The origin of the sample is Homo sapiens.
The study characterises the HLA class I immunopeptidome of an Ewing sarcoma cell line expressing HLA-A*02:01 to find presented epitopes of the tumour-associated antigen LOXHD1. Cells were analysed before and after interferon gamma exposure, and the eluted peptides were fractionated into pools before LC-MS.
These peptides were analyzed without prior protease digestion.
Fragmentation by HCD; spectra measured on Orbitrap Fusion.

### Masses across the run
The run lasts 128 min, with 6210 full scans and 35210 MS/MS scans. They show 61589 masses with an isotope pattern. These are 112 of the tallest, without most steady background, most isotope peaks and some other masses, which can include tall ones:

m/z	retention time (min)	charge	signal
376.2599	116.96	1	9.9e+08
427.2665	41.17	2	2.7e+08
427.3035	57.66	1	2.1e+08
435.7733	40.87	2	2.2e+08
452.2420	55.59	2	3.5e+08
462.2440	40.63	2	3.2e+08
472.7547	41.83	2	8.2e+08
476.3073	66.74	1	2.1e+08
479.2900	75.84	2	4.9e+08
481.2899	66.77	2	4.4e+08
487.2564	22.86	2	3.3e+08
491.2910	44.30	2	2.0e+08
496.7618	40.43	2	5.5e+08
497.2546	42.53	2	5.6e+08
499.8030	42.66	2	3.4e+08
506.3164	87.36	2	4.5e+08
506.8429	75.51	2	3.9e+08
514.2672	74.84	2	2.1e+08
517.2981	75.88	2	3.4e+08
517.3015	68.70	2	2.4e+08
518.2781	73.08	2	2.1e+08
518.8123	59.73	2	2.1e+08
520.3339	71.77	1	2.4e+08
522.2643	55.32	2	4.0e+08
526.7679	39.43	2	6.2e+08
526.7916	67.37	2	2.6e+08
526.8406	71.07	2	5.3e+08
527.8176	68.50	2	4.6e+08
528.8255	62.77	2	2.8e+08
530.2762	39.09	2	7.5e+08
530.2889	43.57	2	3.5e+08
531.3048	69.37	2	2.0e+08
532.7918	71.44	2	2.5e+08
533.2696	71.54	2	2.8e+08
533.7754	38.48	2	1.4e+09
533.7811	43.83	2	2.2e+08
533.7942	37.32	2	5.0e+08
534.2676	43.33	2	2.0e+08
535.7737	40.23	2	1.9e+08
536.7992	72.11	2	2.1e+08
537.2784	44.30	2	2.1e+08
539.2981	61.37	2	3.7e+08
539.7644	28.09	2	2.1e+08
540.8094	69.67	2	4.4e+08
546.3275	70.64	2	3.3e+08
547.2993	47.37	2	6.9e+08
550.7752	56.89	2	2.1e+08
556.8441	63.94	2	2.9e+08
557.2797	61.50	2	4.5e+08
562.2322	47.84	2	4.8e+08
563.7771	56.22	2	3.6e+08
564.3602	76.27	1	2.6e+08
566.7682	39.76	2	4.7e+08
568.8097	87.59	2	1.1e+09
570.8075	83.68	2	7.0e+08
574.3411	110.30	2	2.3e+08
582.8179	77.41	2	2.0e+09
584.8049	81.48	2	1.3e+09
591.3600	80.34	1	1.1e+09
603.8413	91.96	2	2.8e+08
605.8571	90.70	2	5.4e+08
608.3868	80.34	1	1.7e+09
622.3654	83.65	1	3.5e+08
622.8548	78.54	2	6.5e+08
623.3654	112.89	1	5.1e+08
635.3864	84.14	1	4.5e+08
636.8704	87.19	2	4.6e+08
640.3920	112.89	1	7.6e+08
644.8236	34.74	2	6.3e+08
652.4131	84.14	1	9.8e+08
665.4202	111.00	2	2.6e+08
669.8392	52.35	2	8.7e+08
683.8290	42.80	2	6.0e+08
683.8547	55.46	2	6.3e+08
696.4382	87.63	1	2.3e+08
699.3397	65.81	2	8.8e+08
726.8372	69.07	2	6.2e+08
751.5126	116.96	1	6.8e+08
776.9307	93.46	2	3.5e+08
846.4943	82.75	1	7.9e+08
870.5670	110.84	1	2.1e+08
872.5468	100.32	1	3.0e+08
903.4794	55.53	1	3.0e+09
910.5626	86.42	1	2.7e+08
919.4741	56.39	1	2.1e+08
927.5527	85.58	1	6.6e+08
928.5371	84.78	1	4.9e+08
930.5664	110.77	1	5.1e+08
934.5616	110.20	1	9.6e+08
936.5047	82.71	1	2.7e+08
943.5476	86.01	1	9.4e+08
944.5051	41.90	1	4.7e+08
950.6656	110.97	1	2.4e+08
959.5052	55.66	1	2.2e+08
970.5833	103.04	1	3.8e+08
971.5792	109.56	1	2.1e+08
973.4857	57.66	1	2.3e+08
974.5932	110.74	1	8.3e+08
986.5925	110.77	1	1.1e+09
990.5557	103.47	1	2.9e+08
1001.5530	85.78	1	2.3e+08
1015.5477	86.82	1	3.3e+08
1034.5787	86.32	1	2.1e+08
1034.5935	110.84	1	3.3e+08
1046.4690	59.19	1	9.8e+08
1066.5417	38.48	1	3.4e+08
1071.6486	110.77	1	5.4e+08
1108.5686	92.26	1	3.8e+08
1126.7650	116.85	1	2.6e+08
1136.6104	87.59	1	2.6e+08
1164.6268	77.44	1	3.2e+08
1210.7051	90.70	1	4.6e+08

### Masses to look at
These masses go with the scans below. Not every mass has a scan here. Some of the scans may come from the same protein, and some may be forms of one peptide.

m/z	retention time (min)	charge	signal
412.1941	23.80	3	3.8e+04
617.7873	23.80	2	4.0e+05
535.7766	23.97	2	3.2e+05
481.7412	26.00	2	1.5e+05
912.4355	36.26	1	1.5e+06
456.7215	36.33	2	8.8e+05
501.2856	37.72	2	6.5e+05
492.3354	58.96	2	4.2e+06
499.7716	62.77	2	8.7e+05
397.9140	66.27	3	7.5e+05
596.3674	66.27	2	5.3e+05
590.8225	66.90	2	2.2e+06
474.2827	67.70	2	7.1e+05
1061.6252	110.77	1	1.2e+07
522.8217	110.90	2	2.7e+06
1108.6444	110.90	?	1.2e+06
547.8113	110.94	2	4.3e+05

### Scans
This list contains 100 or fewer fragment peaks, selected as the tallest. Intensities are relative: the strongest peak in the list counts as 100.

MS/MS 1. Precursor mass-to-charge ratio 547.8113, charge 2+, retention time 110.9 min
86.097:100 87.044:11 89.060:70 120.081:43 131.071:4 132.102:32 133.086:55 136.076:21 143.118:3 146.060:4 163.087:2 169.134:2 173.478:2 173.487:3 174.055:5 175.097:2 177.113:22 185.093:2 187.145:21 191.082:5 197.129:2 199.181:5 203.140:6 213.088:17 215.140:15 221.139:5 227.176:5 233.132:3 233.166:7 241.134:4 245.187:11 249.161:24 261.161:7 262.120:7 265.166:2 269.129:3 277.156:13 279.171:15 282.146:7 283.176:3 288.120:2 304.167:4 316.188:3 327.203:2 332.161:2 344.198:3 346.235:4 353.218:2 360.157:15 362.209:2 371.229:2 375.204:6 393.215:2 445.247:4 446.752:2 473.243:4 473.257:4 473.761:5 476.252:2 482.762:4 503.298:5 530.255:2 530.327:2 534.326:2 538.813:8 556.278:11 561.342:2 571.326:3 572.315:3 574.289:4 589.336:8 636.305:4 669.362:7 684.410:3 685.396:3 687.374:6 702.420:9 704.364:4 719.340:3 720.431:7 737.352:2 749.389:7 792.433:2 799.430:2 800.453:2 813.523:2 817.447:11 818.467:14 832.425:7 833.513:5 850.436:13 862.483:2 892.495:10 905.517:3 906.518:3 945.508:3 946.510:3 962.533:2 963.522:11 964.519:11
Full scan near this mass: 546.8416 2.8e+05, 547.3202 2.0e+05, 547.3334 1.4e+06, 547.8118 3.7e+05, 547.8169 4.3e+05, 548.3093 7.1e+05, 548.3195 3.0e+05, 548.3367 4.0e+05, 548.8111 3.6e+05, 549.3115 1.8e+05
Peak annotations: immonium L/I at 86.097, immonium F at 120.081, y1 at 132.102, immonium Y at 136.076, y2-H2O at 227.176, y2 at 245.187, a2 at 249.161, b2 at 277.156, FLT-H2O internal at 344.198, y3 at 346.235, PDF internal at 360.157, FLT internal at 362.209, IPDF internal at 473.243, PDFLT internal at 574.289, b5 at 636.305, PDFLTL internal at 687.374, b6 at 749.389, y7-H2O at 800.453, y7 at 818.467, b7-H2O at 832.425, b7 at 850.436, b8-H2O at 945.508, b8 at 963.522, b8 iso1 at 964.519
Candidate peptides: {"YIPDFLTLL": 0.98}
Source protein: Armadillo repeat-containing X-linked protein 5 (ARMCX5, Q6P1M9)

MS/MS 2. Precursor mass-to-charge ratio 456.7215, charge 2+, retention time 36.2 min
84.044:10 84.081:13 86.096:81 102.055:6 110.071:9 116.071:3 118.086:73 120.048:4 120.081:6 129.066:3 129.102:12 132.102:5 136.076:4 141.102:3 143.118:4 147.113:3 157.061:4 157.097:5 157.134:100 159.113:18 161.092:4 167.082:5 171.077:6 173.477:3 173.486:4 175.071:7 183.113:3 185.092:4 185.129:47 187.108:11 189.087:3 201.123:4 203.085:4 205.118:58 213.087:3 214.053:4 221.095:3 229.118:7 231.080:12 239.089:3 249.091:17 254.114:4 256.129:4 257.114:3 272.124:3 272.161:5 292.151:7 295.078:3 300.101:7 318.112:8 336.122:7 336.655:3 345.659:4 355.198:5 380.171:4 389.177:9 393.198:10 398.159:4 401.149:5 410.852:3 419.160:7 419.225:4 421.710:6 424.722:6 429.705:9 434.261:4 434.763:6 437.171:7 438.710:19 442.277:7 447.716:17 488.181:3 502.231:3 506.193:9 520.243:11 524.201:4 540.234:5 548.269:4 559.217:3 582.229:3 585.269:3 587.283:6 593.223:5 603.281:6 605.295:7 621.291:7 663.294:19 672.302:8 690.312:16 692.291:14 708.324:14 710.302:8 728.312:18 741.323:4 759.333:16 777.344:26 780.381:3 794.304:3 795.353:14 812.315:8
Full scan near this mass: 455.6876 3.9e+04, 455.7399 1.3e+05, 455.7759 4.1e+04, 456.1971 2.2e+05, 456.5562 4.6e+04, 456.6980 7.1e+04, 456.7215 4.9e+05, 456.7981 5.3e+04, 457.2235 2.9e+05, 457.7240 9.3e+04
Peak annotations: immonium L/I at 86.096, y1 at 118.086, SS-H2O internal at 157.061, a2 at 157.134, ST-CO internal at 161.092, ST-H2O internal at 171.077, SS internal at 175.071, LS-H2O internal at 183.113, b2 at 185.129, y2-H2O at 187.108, ST internal at 189.087, LS internal at 201.123, y2 at 205.118, TM(+15.99)-CO internal at 221.095, TM(+15.99)-H2O internal at 231.080, TM(+15.99) internal at 249.091, b3 at 272.161, y3 at 292.151, STM(+15.99)-H2O internal at 318.112, STM(+15.99) internal at 336.122, b4-H2O at 355.198, y4 at 393.198, precursor-CH4SO²⁺ at 424.722, STM(+15.99)T internal at 437.171, precursor-H2O²⁺ at 447.716, b5-H2O at 502.231, b5 at 520.243, y5 at 540.234, b6-H2O at 603.281, b6 at 621.291, b7-H2O at 690.312, b7 at 708.324, y7-H2O at 710.302, y7 at 728.312, b8-H2O at 777.344, b8 at 795.353
Candidate peptides: {"ALSTM(+15.99)TSSV": 0.99}
Source protein: Atlastin-2 (ATL2, Q8NHH9) (or a close relative)

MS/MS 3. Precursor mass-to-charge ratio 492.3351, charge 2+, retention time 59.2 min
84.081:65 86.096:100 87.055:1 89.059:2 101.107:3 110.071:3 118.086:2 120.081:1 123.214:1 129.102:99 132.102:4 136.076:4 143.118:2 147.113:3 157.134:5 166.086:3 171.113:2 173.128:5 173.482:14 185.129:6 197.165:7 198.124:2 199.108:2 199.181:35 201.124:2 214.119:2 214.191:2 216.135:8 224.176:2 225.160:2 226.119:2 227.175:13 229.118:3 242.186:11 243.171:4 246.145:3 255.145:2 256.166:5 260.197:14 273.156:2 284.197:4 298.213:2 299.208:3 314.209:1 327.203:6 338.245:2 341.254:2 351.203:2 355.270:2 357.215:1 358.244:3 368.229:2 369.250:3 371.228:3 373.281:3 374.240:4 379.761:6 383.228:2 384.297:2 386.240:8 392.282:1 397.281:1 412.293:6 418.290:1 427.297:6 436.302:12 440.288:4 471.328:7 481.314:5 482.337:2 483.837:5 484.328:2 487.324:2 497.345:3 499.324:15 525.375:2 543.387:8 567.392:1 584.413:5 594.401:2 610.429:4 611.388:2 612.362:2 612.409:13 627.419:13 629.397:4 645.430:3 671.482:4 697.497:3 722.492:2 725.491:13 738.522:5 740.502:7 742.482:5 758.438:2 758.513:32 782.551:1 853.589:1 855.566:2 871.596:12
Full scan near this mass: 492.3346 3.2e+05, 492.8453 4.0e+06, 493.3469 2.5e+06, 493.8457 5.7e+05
Peak annotations: immonium K-NH3 at 84.081, immonium L/I at 86.096, immonium N at 87.055, a1 at 101.107, y1 at 132.102, a2 at 214.191, b2-H2O at 224.176, b2-NH3 at 225.160, y2-NH3 at 229.118, b2 at 242.186, y2 at 246.145, IAA internal at 256.166, LIA internal at 298.213, b3-NH3 at 338.245, b3 at 355.270, y3-NH3 at 357.215, LIAA internal at 369.250, y3 at 374.240, y4 at 487.324, b5 at 497.345, b6 at 610.429, y6 at 629.397, b7 at 738.522, y7 at 742.482, y8 at 855.566
Candidate peptides: {"KLIAALKNL": 0.99}
Source protein: Nesprin-2 (SYNE2, Q8WXH0)
Probable co-eluting peptide: LLSKGLIKL (2+, m/z 492.84): b2 at 227.175, y2 at 260.197, b3 at 314.209, y3 at 373.281, b5 at 499.324, y5 at 543.387, b6 at 612.409, y6 at 671.482, b7 at 725.491, y7 at 758.513, b8 at 853.589, y8 at 871.596

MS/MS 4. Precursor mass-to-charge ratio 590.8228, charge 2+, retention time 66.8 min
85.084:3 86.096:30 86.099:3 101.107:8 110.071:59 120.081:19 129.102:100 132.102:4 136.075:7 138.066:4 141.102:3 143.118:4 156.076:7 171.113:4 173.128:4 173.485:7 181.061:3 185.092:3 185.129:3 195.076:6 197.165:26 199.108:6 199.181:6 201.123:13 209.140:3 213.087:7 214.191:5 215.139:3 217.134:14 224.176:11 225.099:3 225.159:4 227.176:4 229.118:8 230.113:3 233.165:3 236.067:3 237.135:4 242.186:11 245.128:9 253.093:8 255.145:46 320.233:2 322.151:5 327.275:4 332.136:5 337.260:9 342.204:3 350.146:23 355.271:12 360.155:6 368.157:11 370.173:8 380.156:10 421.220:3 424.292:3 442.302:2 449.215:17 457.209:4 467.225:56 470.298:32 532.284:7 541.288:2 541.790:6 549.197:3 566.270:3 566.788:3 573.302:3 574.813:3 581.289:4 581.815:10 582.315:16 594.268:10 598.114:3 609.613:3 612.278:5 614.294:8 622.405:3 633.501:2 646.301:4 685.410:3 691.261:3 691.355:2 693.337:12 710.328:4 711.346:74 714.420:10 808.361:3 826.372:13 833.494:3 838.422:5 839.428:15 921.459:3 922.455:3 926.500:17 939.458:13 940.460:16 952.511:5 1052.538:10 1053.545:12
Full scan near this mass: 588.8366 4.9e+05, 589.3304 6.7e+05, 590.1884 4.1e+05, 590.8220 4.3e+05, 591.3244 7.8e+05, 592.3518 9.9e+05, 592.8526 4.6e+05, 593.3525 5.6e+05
Peak annotations: immonium L/I at 86.096, a1 at 101.107, immonium H at 110.071, immonium F at 120.081, DP-CO internal at 185.092, LL-CO internal at 199.181, LD-CO internal at 201.123, DP internal at 213.087, a2 at 214.191, PF-CO internal at 217.134, b2-H2O at 224.176, DH-CO internal at 225.099, b2-NH3 at 225.159, LL internal at 227.176, LD internal at 229.118, y2-H2O at 237.135, b2 at 242.186, PF internal at 245.128, DH internal at 253.093, y2 at 255.145, a3 at 327.275, b3-H2O at 337.260, LLD internal at 342.204, PDH internal at 350.146, b3 at 355.271, DPF internal at 360.155, y3 at 370.173, a4 at 442.302, y4-H2O at 449.215, DPFP internal at 457.209, y4 at 467.225, b4 at 470.298, b9²⁺ at 532.284, precursor-H2O²⁺ at 581.815, PFPDH internal at 594.268, y5 at 614.294, y6-H2O at 693.337, y6 at 711.346, b6 at 714.420, y7-H2O at 808.361, y7 at 826.372, b8 at 926.500, y8 at 939.458, y9 at 1052.538, y9 iso1 at 1053.545
Candidate peptides: {"KLLDPFPDHV": 0.99}
Source protein: Serine-protein kinase ATM (ATM, Q13315)

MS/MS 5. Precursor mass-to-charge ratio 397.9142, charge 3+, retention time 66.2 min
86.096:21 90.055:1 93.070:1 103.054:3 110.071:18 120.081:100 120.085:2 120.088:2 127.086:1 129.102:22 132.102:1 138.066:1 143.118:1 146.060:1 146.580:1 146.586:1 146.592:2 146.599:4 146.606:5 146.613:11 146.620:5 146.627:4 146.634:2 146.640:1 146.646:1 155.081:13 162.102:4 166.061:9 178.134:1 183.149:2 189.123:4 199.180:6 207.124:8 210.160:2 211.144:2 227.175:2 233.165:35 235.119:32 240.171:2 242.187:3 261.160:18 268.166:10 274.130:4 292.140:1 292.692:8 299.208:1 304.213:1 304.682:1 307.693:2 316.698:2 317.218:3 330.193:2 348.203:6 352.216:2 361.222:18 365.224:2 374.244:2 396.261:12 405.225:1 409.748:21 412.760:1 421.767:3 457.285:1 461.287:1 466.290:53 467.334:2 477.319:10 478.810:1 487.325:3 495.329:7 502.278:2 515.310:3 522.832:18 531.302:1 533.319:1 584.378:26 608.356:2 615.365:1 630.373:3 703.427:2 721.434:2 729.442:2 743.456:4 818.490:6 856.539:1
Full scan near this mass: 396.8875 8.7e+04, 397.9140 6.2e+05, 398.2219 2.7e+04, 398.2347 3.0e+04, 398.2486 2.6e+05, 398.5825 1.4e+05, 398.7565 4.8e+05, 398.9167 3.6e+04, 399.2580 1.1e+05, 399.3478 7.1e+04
Peak annotations: immonium L/I at 86.096, y1 at 90.055, immonium H at 110.071, immonium F at 120.081, PG-CO internal at 127.086, PG internal at 155.081, LP-CO internal at 183.149, y2 at 189.123, LL-CO internal at 199.180, PH-CO internal at 207.124, LP internal at 211.144, LL internal at 227.175, a2 at 233.165, PH internal at 235.119, LK internal at 242.187, b2 at 261.160, PGL internal at 268.166, HPG internal at 292.140, y6²⁺ at 292.692, y3-H2O at 299.208, b5²⁺ at 304.682, y3 at 317.218, LPH internal at 348.203, y7²⁺ at 361.222, b3 at 374.244, PGLK internal at 396.261, HPGL internal at 405.225, y8²⁺ at 409.748, LLPH internal at 461.287, y9²⁺ at 466.290, y5 at 487.325, PGLKV internal at 495.329, PHPGL internal at 502.278, y10²⁺ at 522.832, y6 at 584.378, b5 at 608.356, PHPGLK internal at 630.373, y7 at 721.434, y8 at 818.490
Candidate peptides: {"FLLPHPGLKVA": 0.99}
Source protein: Atlastin-2 (ATL2, Q8NHH9) (or a close relative)

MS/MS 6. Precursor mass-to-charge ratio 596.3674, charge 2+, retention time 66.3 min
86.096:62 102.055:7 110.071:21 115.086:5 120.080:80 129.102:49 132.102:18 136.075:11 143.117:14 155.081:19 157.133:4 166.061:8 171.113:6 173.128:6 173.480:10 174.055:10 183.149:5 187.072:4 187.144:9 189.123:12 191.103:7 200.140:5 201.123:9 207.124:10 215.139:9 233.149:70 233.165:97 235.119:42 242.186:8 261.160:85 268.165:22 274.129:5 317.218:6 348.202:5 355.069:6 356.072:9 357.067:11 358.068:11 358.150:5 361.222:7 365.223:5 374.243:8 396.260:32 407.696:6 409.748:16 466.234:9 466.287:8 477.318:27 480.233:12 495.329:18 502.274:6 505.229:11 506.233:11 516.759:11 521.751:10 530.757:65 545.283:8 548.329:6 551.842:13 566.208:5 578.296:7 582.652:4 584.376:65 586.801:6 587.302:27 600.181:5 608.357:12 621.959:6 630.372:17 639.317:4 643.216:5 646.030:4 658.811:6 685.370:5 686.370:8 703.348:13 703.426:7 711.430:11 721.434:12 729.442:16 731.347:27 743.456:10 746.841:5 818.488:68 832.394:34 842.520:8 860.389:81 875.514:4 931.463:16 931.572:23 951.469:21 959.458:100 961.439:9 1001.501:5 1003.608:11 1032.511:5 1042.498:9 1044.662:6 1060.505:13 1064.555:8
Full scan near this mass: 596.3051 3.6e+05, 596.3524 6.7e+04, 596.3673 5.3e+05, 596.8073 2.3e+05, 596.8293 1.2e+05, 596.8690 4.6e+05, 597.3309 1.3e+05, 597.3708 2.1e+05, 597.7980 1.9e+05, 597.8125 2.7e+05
The same neutral mass as scan 5, in a different charge state and at about the same time. The peaks in common include scan 5's y2, y3, y6, y7, y7²⁺, y8, y8²⁺ and y9²⁺.
Peak annotations: immonium L/I at 86.096, immonium H at 110.071, immonium F at 120.080, y2-H2O at 171.113, y2 at 189.123, a2 at 233.165, b2 at 261.160, PGL internal at 268.165, y3 at 317.218, LPH internal at 348.202, y7²⁺ at 361.222, b3 at 374.243, PGLK internal at 396.260, y8²⁺ at 409.748, y9²⁺ at 466.287, PGLKV internal at 495.329, PHPGL internal at 502.274, b10²⁺ at 551.842, y6 at 584.376, b5 at 608.357, PHPGLK internal at 630.372, y7 at 721.434, y8 at 818.488, b8 at 875.514, y9 at 931.572, b9 at 1003.608, y10 at 1044.662
Candidate peptides: {"FLLPHPGLKVA": 0.99}
Source protein: Atlastin-2 (ATL2, Q8NHH9) (or a close relative)

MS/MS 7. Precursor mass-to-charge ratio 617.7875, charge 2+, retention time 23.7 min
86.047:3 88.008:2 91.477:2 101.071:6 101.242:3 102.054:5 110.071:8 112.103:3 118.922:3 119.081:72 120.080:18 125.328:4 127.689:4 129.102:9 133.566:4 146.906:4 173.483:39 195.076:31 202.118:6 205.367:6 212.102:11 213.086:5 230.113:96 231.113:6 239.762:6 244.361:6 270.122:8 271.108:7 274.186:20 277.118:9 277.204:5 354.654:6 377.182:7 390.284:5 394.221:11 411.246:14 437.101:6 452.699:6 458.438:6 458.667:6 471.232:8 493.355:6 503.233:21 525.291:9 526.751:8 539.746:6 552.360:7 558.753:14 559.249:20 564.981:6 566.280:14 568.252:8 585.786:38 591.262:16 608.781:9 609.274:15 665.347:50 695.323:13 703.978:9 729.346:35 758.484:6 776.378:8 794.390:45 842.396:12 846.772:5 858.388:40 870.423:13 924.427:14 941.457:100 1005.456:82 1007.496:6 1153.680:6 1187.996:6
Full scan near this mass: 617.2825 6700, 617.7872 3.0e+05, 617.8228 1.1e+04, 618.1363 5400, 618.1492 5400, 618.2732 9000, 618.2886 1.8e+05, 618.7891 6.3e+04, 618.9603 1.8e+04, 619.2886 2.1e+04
Peak annotations: immonium Q at 101.071, immonium E at 102.054, immonium H at 110.071, immonium F at 120.080, a2 at 202.118, b2-H2O at 212.102, b2-NH3 at 213.086, b2 at 230.113, y2 at 274.186, b3 at 377.182, y3-NH3 at 394.221, y3 at 411.246, y8-CH4SO²⁺ at 471.232, y8²⁺ at 503.233, y4 at 525.291, y9-NH3²⁺ at 558.753, b9²⁺ at 559.249, precursor-CH4SO²⁺ at 585.786, precursor-H2O²⁺ at 608.781, precursor-NH3²⁺ at 609.274, y6-CH4SO at 665.347, y6 at 729.346, y7-CH4SO at 794.390, y7 at 858.388, y8-CH4SO at 941.457, y8 at 1005.456
Candidate peptides: {"TQFEGM(+15.99)NHRV": 0.99}
Source protein: Nesprin-2 (SYNE2, Q8WXH0)

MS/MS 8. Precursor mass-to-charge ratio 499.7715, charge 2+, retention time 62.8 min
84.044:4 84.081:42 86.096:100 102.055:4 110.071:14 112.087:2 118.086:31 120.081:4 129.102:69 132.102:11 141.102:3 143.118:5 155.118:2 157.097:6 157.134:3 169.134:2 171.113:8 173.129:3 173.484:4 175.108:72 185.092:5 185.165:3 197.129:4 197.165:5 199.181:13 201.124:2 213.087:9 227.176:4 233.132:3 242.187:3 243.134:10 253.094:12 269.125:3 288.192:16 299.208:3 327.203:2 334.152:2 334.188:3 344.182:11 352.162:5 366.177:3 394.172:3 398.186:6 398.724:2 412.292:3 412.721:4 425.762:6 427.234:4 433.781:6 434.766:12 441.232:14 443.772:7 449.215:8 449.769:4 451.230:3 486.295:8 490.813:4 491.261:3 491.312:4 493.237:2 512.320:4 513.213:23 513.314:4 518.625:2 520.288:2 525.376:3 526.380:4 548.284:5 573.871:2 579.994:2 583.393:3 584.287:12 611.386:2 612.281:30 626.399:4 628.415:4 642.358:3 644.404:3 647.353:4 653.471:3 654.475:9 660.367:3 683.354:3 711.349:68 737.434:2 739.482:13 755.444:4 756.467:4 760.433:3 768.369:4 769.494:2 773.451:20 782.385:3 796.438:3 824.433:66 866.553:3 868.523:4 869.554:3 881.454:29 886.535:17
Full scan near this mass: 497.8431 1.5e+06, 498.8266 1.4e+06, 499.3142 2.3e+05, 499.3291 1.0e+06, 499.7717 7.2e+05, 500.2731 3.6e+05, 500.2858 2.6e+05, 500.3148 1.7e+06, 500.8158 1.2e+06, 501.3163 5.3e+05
Peak annotations: immonium L/I at 86.096, immonium H at 110.071, y1 at 118.086, LG-CO internal at 143.118, y2-H2O at 157.097, LG internal at 171.113, y2 at 175.108, b2-CH4SO at 197.129, a2 at 233.132, HD internal at 253.094, y3 at 288.192, b3-CH4SO at 334.188, HDV internal at 352.162, LHD internal at 366.177, b3 at 398.186, b7²⁺ at 412.721, b8²⁺ at 441.232, b4-CH4SO at 449.215, HDVV internal at 451.230, precursor-NH3²⁺ at 491.261, b4 at 513.213, b5-CH4SO at 548.284, a5 at 584.287, b5 at 612.281, b6-CH4SO at 647.353, a6 at 683.354, b6 at 711.349, b7-CH4SO at 760.433, a7 at 796.438, b7 at 824.433, b8 at 881.454
Candidate peptides: {"M(+15.99)LHDVVLGV": 0.99}
Source protein: Protein farnesyltransferase subunit beta (FNTB, P49356)

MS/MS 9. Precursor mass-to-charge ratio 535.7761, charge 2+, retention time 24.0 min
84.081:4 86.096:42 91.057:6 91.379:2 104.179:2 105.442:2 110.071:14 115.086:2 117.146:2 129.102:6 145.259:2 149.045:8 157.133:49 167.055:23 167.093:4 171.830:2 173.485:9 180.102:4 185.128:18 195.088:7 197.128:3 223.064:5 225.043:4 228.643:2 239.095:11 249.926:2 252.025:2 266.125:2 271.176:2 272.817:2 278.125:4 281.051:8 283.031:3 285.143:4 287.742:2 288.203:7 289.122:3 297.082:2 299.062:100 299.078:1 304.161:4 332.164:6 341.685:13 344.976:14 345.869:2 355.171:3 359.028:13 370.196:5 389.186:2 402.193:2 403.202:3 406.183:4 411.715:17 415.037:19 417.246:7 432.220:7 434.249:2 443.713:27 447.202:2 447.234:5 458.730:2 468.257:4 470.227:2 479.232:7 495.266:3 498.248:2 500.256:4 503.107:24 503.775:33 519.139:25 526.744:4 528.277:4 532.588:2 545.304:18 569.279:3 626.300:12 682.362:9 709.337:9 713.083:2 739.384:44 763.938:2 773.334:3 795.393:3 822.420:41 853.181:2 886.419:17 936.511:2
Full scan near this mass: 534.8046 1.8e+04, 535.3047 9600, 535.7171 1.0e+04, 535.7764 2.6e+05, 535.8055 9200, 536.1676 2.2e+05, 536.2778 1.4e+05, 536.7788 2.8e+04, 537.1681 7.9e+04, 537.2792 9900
Peak annotations: immonium L/I at 86.096, immonium H at 110.071, a2 at 157.133, b2 at 185.128, y2-NH3 at 271.176, y2 at 288.203, b3 at 332.164, y5²⁺ at 341.685, y6²⁺ at 370.196, b4 at 389.186, y7-CH4SO²⁺ at 411.715, y3 at 417.246, y7²⁺ at 443.713, y8-CH4SO²⁺ at 468.257, b8²⁺ at 470.227, y8²⁺ at 500.256, precursor-CH4SO²⁺ at 503.775, y4-NH3 at 528.277, y4 at 545.304, y5 at 682.362, y6 at 739.384, y7-CH4SO at 822.420, y7 at 886.419
Candidate peptides: {"AIM(+15.99)GHQERL": 0.99}
Source protein: Sickle tail protein homolog (KIAA1217, Q5T5P2)

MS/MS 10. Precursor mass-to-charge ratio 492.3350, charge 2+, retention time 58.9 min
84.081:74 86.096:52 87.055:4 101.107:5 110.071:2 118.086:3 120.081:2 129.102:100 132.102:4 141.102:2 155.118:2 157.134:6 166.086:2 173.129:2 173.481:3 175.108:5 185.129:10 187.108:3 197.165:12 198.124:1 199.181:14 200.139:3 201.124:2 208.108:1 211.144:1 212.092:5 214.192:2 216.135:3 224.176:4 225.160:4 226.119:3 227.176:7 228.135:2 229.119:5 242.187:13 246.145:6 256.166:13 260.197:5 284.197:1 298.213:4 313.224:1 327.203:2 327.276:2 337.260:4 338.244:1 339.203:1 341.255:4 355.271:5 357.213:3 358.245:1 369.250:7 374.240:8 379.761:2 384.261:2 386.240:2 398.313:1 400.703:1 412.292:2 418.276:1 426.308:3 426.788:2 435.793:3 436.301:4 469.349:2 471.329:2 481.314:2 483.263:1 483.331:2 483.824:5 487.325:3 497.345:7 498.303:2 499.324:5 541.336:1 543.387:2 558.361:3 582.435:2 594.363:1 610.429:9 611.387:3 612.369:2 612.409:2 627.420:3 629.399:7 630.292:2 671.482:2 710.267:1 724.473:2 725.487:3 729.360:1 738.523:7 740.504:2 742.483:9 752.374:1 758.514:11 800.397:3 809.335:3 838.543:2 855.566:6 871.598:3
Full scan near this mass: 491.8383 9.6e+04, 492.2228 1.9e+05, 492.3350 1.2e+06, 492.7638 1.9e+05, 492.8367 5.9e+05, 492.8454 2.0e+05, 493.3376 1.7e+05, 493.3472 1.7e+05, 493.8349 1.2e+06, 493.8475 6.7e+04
Same precursor as scan 3 and at about the same time. Shared peaks include scan 3's b7, y1, y2, y3, y4, y6, y7 and y8.
Peak annotations: immonium K-NH3 at 84.081, immonium L/I at 86.096, immonium N at 87.055, a1 at 101.107, y1 at 132.102, a2 at 214.192, b2-H2O at 224.176, b2-NH3 at 225.160, y2-H2O at 228.135, y2-NH3 at 229.119, b2 at 242.187, y2 at 246.145, IAA internal at 256.166, LIA internal at 298.213, ALK internal at 313.224, a3 at 327.276, b3-H2O at 337.260, b3-NH3 at 338.244, b3 at 355.271, y3-NH3 at 357.213, LIAA internal at 369.250, y3 at 374.240, AALK internal at 384.261, a4 at 398.313, b8-NH3²⁺ at 418.276, b4 at 426.308, b8²⁺ at 426.788, a5 at 469.349, precursor-H2O²⁺ at 483.331, precursor-NH3²⁺ at 483.824, y4 at 487.325, b5 at 497.345, y5-NH3 at 541.336, y5 at 558.361, a6 at 582.435, b6 at 610.429, y6-NH3 at 612.369, y6 at 629.399, b7 at 738.523, y7 at 742.483, y8-NH3 at 838.543, y8 at 855.566
Candidate peptides: {"KLIAALKNL": 0.99}
Source protein: Nesprin-2 (SYNE2, Q8WXH0)
Probable co-eluting peptide: LLSKGLIKL (2+, m/z 492.84): b2 at 227.176, y2 at 260.197, b5 at 499.324, y5 at 543.387, b6 at 612.409, y6 at 671.482, y7 at 758.514, y8 at 871.598

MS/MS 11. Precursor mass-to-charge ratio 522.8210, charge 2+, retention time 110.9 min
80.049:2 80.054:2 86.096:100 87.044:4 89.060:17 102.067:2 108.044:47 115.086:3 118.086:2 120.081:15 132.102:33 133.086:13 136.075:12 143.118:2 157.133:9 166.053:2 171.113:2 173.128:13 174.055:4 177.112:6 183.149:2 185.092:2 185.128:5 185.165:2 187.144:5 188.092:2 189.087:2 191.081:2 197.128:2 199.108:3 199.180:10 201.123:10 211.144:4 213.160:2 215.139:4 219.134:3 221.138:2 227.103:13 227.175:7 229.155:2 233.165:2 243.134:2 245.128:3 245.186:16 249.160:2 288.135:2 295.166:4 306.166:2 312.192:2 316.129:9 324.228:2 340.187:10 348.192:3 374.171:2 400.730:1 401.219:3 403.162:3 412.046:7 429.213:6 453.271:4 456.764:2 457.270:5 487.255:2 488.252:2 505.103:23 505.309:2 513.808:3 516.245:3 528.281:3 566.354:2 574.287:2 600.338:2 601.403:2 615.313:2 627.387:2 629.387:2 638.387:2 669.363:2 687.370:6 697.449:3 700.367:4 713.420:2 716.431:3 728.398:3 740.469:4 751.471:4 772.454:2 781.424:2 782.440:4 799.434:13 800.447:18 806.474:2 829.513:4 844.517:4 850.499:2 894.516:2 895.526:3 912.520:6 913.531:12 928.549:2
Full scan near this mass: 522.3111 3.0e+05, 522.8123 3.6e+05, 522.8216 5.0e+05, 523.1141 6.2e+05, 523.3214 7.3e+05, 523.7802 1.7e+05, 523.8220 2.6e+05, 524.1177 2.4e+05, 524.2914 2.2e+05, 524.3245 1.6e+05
Peak annotations: immonium L/I at 86.096, immonium F at 120.081, y1 at 132.102, a2 at 173.128, b2 at 201.123, y2-H2O at 227.175, y2 at 245.186, PEI internal at 340.187, b3 at 348.192, FPE internal at 374.171, PEIL internal at 453.271, LFPE internal at 487.255, PEILL internal at 566.354, b5 at 574.287, b6-H2O at 669.363, b6 at 687.370, y6 at 697.449, a7 at 772.454, b7-H2O at 782.440, b7 at 800.447, y7 at 844.517, b8-H2O at 895.526, b8 at 913.531
Candidate peptides: {"SLFPEILLI": 0.99}
Source protein: Phospholipid-transporting ATPase IG (ATP11C, Q8NB49)

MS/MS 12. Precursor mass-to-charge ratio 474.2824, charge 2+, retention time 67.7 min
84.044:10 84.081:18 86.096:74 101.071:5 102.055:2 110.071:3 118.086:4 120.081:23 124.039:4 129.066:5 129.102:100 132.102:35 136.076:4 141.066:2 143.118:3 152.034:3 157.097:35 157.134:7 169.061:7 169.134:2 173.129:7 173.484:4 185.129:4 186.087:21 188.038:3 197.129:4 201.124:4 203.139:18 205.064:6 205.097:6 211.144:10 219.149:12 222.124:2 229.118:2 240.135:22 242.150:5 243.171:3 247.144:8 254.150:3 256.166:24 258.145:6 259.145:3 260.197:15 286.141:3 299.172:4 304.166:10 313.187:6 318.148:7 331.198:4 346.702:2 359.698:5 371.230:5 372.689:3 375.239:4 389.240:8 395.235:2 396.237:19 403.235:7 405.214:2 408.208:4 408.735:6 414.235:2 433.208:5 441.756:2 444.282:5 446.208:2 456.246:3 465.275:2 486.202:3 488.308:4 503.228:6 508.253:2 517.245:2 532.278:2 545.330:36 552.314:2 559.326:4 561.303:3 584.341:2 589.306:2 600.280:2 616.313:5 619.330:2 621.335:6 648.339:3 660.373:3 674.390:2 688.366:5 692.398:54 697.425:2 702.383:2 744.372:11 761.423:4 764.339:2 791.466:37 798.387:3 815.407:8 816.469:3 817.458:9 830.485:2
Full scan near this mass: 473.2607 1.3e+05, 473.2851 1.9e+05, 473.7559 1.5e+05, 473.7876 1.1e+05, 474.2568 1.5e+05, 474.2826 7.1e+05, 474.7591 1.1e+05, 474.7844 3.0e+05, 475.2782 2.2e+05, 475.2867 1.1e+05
Peak annotations: immonium E-H2O at 84.044, immonium K-NH3 at 84.081, immonium L/I at 86.096, immonium E at 102.055, immonium F at 120.081, a2 at 129.102, y1 at 132.102, b2 at 157.097, VE-CO internal at 201.124, FG internal at 205.097, VF-CO internal at 219.149, VE internal at 229.118, EK-H2O internal at 240.135, y2-NH3 at 243.171, VF internal at 247.144, b3 at 256.166, EK internal at 258.145, y2 at 260.197, GVE internal at 286.141, VFG internal at 304.166, y6²⁺ at 346.702, y3-H2O at 371.230, a4 at 375.239, y3 at 389.240, y7²⁺ at 396.237, b4 at 403.235, b8²⁺ at 408.735, GVEK internal at 414.235, FGVE internal at 433.208, precursor-H2O²⁺ at 465.275, y4 at 488.308, y5 at 545.330, b6 at 559.326, a7 at 660.373, y6-H2O at 674.390, b7 at 688.366, y6 at 692.398, y7 at 791.466, b8 at 816.469
Candidate peptides: {"GVVFGVEKL": 0.99}
Source protein: Proteasome subunit alpha type-3 (PSMA3, P25788)
Probable co-eluting peptide: GQIGM(+15.99)IQAL (2+, m/z 473.76): b2 at 186.087, y2 at 203.139, b3 at 299.172, y3 at 331.198, y4 at 444.282, b5 at 503.228, b6 at 616.313, y6 at 648.339, b7 at 744.372, y7 at 761.423, b8 at 815.407

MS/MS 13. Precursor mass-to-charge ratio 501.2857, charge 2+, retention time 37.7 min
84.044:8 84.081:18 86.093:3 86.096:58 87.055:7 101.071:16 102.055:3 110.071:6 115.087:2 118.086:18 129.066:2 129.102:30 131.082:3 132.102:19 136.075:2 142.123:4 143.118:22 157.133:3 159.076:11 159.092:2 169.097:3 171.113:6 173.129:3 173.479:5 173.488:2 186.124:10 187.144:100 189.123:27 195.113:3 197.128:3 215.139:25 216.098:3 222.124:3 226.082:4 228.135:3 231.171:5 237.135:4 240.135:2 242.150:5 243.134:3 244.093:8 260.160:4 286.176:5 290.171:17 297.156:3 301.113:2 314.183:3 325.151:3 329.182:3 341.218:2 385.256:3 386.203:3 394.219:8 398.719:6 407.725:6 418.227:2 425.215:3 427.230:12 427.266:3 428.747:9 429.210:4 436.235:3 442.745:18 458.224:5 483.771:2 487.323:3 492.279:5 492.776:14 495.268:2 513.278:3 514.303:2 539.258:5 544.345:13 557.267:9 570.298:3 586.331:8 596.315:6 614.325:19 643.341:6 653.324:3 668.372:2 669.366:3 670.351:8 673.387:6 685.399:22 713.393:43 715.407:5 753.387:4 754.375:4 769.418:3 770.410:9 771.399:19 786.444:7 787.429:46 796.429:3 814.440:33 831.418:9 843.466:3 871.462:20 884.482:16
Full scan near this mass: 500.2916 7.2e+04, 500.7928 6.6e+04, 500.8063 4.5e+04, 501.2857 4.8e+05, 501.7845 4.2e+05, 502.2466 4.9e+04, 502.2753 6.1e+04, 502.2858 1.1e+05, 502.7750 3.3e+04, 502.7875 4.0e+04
Peak annotations: immonium E-H2O at 84.044, immonium K-NH3 at 84.081, immonium L/I at 86.096, immonium N at 87.055, immonium Q at 101.071, immonium E at 102.055, y1 at 118.086, GK internal at 186.124, a2 at 187.144, b2-H2O at 197.128, b2 at 215.139, NE-CO internal at 216.098, NE-H2O internal at 226.082, LN internal at 228.135, y2 at 231.171, QL internal at 242.150, NE internal at 244.093, NEG internal at 301.113, GKQ internal at 314.183, b3 at 329.182, y3-H2O at 341.218, b7²⁺ at 386.203, y7²⁺ at 394.219, GKQL internal at 427.266, NEGK internal at 429.210, b8²⁺ at 442.745, b4 at 458.224, y4 at 487.323, precursor-H2O²⁺ at 492.279, precursor-NH3²⁺ at 492.776, y5 at 544.345, b6 at 643.341, y6 at 673.387, b7-H2O at 753.387, b7-NH3 at 754.375, y7-H2O at 769.418, y7-NH3 at 770.410, b7 at 771.399, y7 at 787.429, b8 at 884.482
Candidate peptides: {"TLNEGKQLV": 0.99}
Source protein: Nesprin-2 (SYNE2, Q8WXH0)

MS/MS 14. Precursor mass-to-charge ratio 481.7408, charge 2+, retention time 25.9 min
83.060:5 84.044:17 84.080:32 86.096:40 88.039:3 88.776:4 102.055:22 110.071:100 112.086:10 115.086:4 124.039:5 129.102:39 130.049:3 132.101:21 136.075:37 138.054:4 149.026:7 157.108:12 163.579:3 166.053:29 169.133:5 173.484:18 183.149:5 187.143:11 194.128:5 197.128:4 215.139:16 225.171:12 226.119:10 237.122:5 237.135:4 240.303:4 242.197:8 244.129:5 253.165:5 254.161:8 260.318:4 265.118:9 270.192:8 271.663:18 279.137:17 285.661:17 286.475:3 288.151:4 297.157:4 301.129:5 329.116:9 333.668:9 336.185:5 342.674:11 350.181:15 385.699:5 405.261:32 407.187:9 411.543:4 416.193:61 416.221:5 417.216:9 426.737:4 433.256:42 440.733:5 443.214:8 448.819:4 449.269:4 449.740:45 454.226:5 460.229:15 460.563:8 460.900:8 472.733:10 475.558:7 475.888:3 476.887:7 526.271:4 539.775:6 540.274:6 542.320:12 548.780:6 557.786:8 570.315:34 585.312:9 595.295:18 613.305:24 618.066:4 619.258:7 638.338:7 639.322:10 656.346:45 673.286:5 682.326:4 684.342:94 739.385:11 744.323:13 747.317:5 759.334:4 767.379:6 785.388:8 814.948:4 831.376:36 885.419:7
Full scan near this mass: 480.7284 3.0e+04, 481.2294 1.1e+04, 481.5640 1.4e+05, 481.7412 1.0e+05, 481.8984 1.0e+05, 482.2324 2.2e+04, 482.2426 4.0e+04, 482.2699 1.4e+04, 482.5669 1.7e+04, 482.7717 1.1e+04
Peak annotations: immonium L/I at 86.096, immonium R-NH3 at 112.086, y1 at 132.101, y2-CH4SO at 215.139, b2-NH3 at 237.135, b2 at 254.161, y2 at 279.137, b7-H2O²⁺ at 333.668, b7²⁺ at 342.674, b8-H2O²⁺ at 407.187, b8²⁺ at 416.193, precursor-CH4SO²⁺ at 449.740, precursor-H2O²⁺ at 472.733, b5 at 526.271, a6 at 585.312, b6-H2O at 595.295, b6 at 613.305, a7 at 656.346, b7 at 684.342, b8-CH4SO at 767.379, b8 at 831.376
Candidate peptides: {"RPNGTSAM(+15.99)L": 0.85}
Source protein: Mediator of RNA polymerase II transcription subunit 27 (MED27, Q6P2C8)

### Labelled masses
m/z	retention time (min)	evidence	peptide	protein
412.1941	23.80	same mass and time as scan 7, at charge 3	TQFEGM(+15.99)NHRV	SYNE2
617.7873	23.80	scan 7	TQFEGM(+15.99)NHRV	SYNE2
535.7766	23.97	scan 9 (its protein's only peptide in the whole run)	AIM(+15.99)GHQERL	KIAA1217 (rests on one peptide)
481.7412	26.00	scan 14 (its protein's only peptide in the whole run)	RPNGTSAM(+15.99)L	MED27 (rests on one peptide)
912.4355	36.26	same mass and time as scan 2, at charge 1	ALSTM(+15.99)TSSV	ATL2 (or a close relative)
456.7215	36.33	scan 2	ALSTM(+15.99)TSSV	ATL2 (or a close relative)
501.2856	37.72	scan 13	TLNEGKQLV	SYNE2
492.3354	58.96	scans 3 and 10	KLIAALKNL	SYNE2
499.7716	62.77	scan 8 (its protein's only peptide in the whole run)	M(+15.99)LHDVVLGV	FNTB (rests on one peptide)
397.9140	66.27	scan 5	FLLPHPGLKVA	ATL2 (or a close relative)
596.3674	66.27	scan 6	FLLPHPGLKVA	ATL2 (or a close relative)
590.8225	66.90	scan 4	KLLDPFPDHV	ATM
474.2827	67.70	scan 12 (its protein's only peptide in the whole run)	GVVFGVEKL	PSMA3 (rests on one peptide)
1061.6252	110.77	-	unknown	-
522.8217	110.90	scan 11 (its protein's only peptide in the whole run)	SLFPEILLI	ATP11C (rests on one peptide)
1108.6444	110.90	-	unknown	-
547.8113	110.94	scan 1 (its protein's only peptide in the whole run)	YIPDFLTLL	ARMCX5 (rests on one peptide)

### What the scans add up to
- Scans 2, 5 and 6: 2 peptides of Atlastin-2 (ATL2, Q8NHH9). These scans cover residues 192-200 and 294-304 of its 583 residues. Each could also come from a close relative.
- Scans 3, 7, 10 and 13: 3 peptides of Nesprin-2 (SYNE2, Q8WXH0). These scans cover residues 829-837, 1306-1315 and 4898-4906 of its 6885 residues.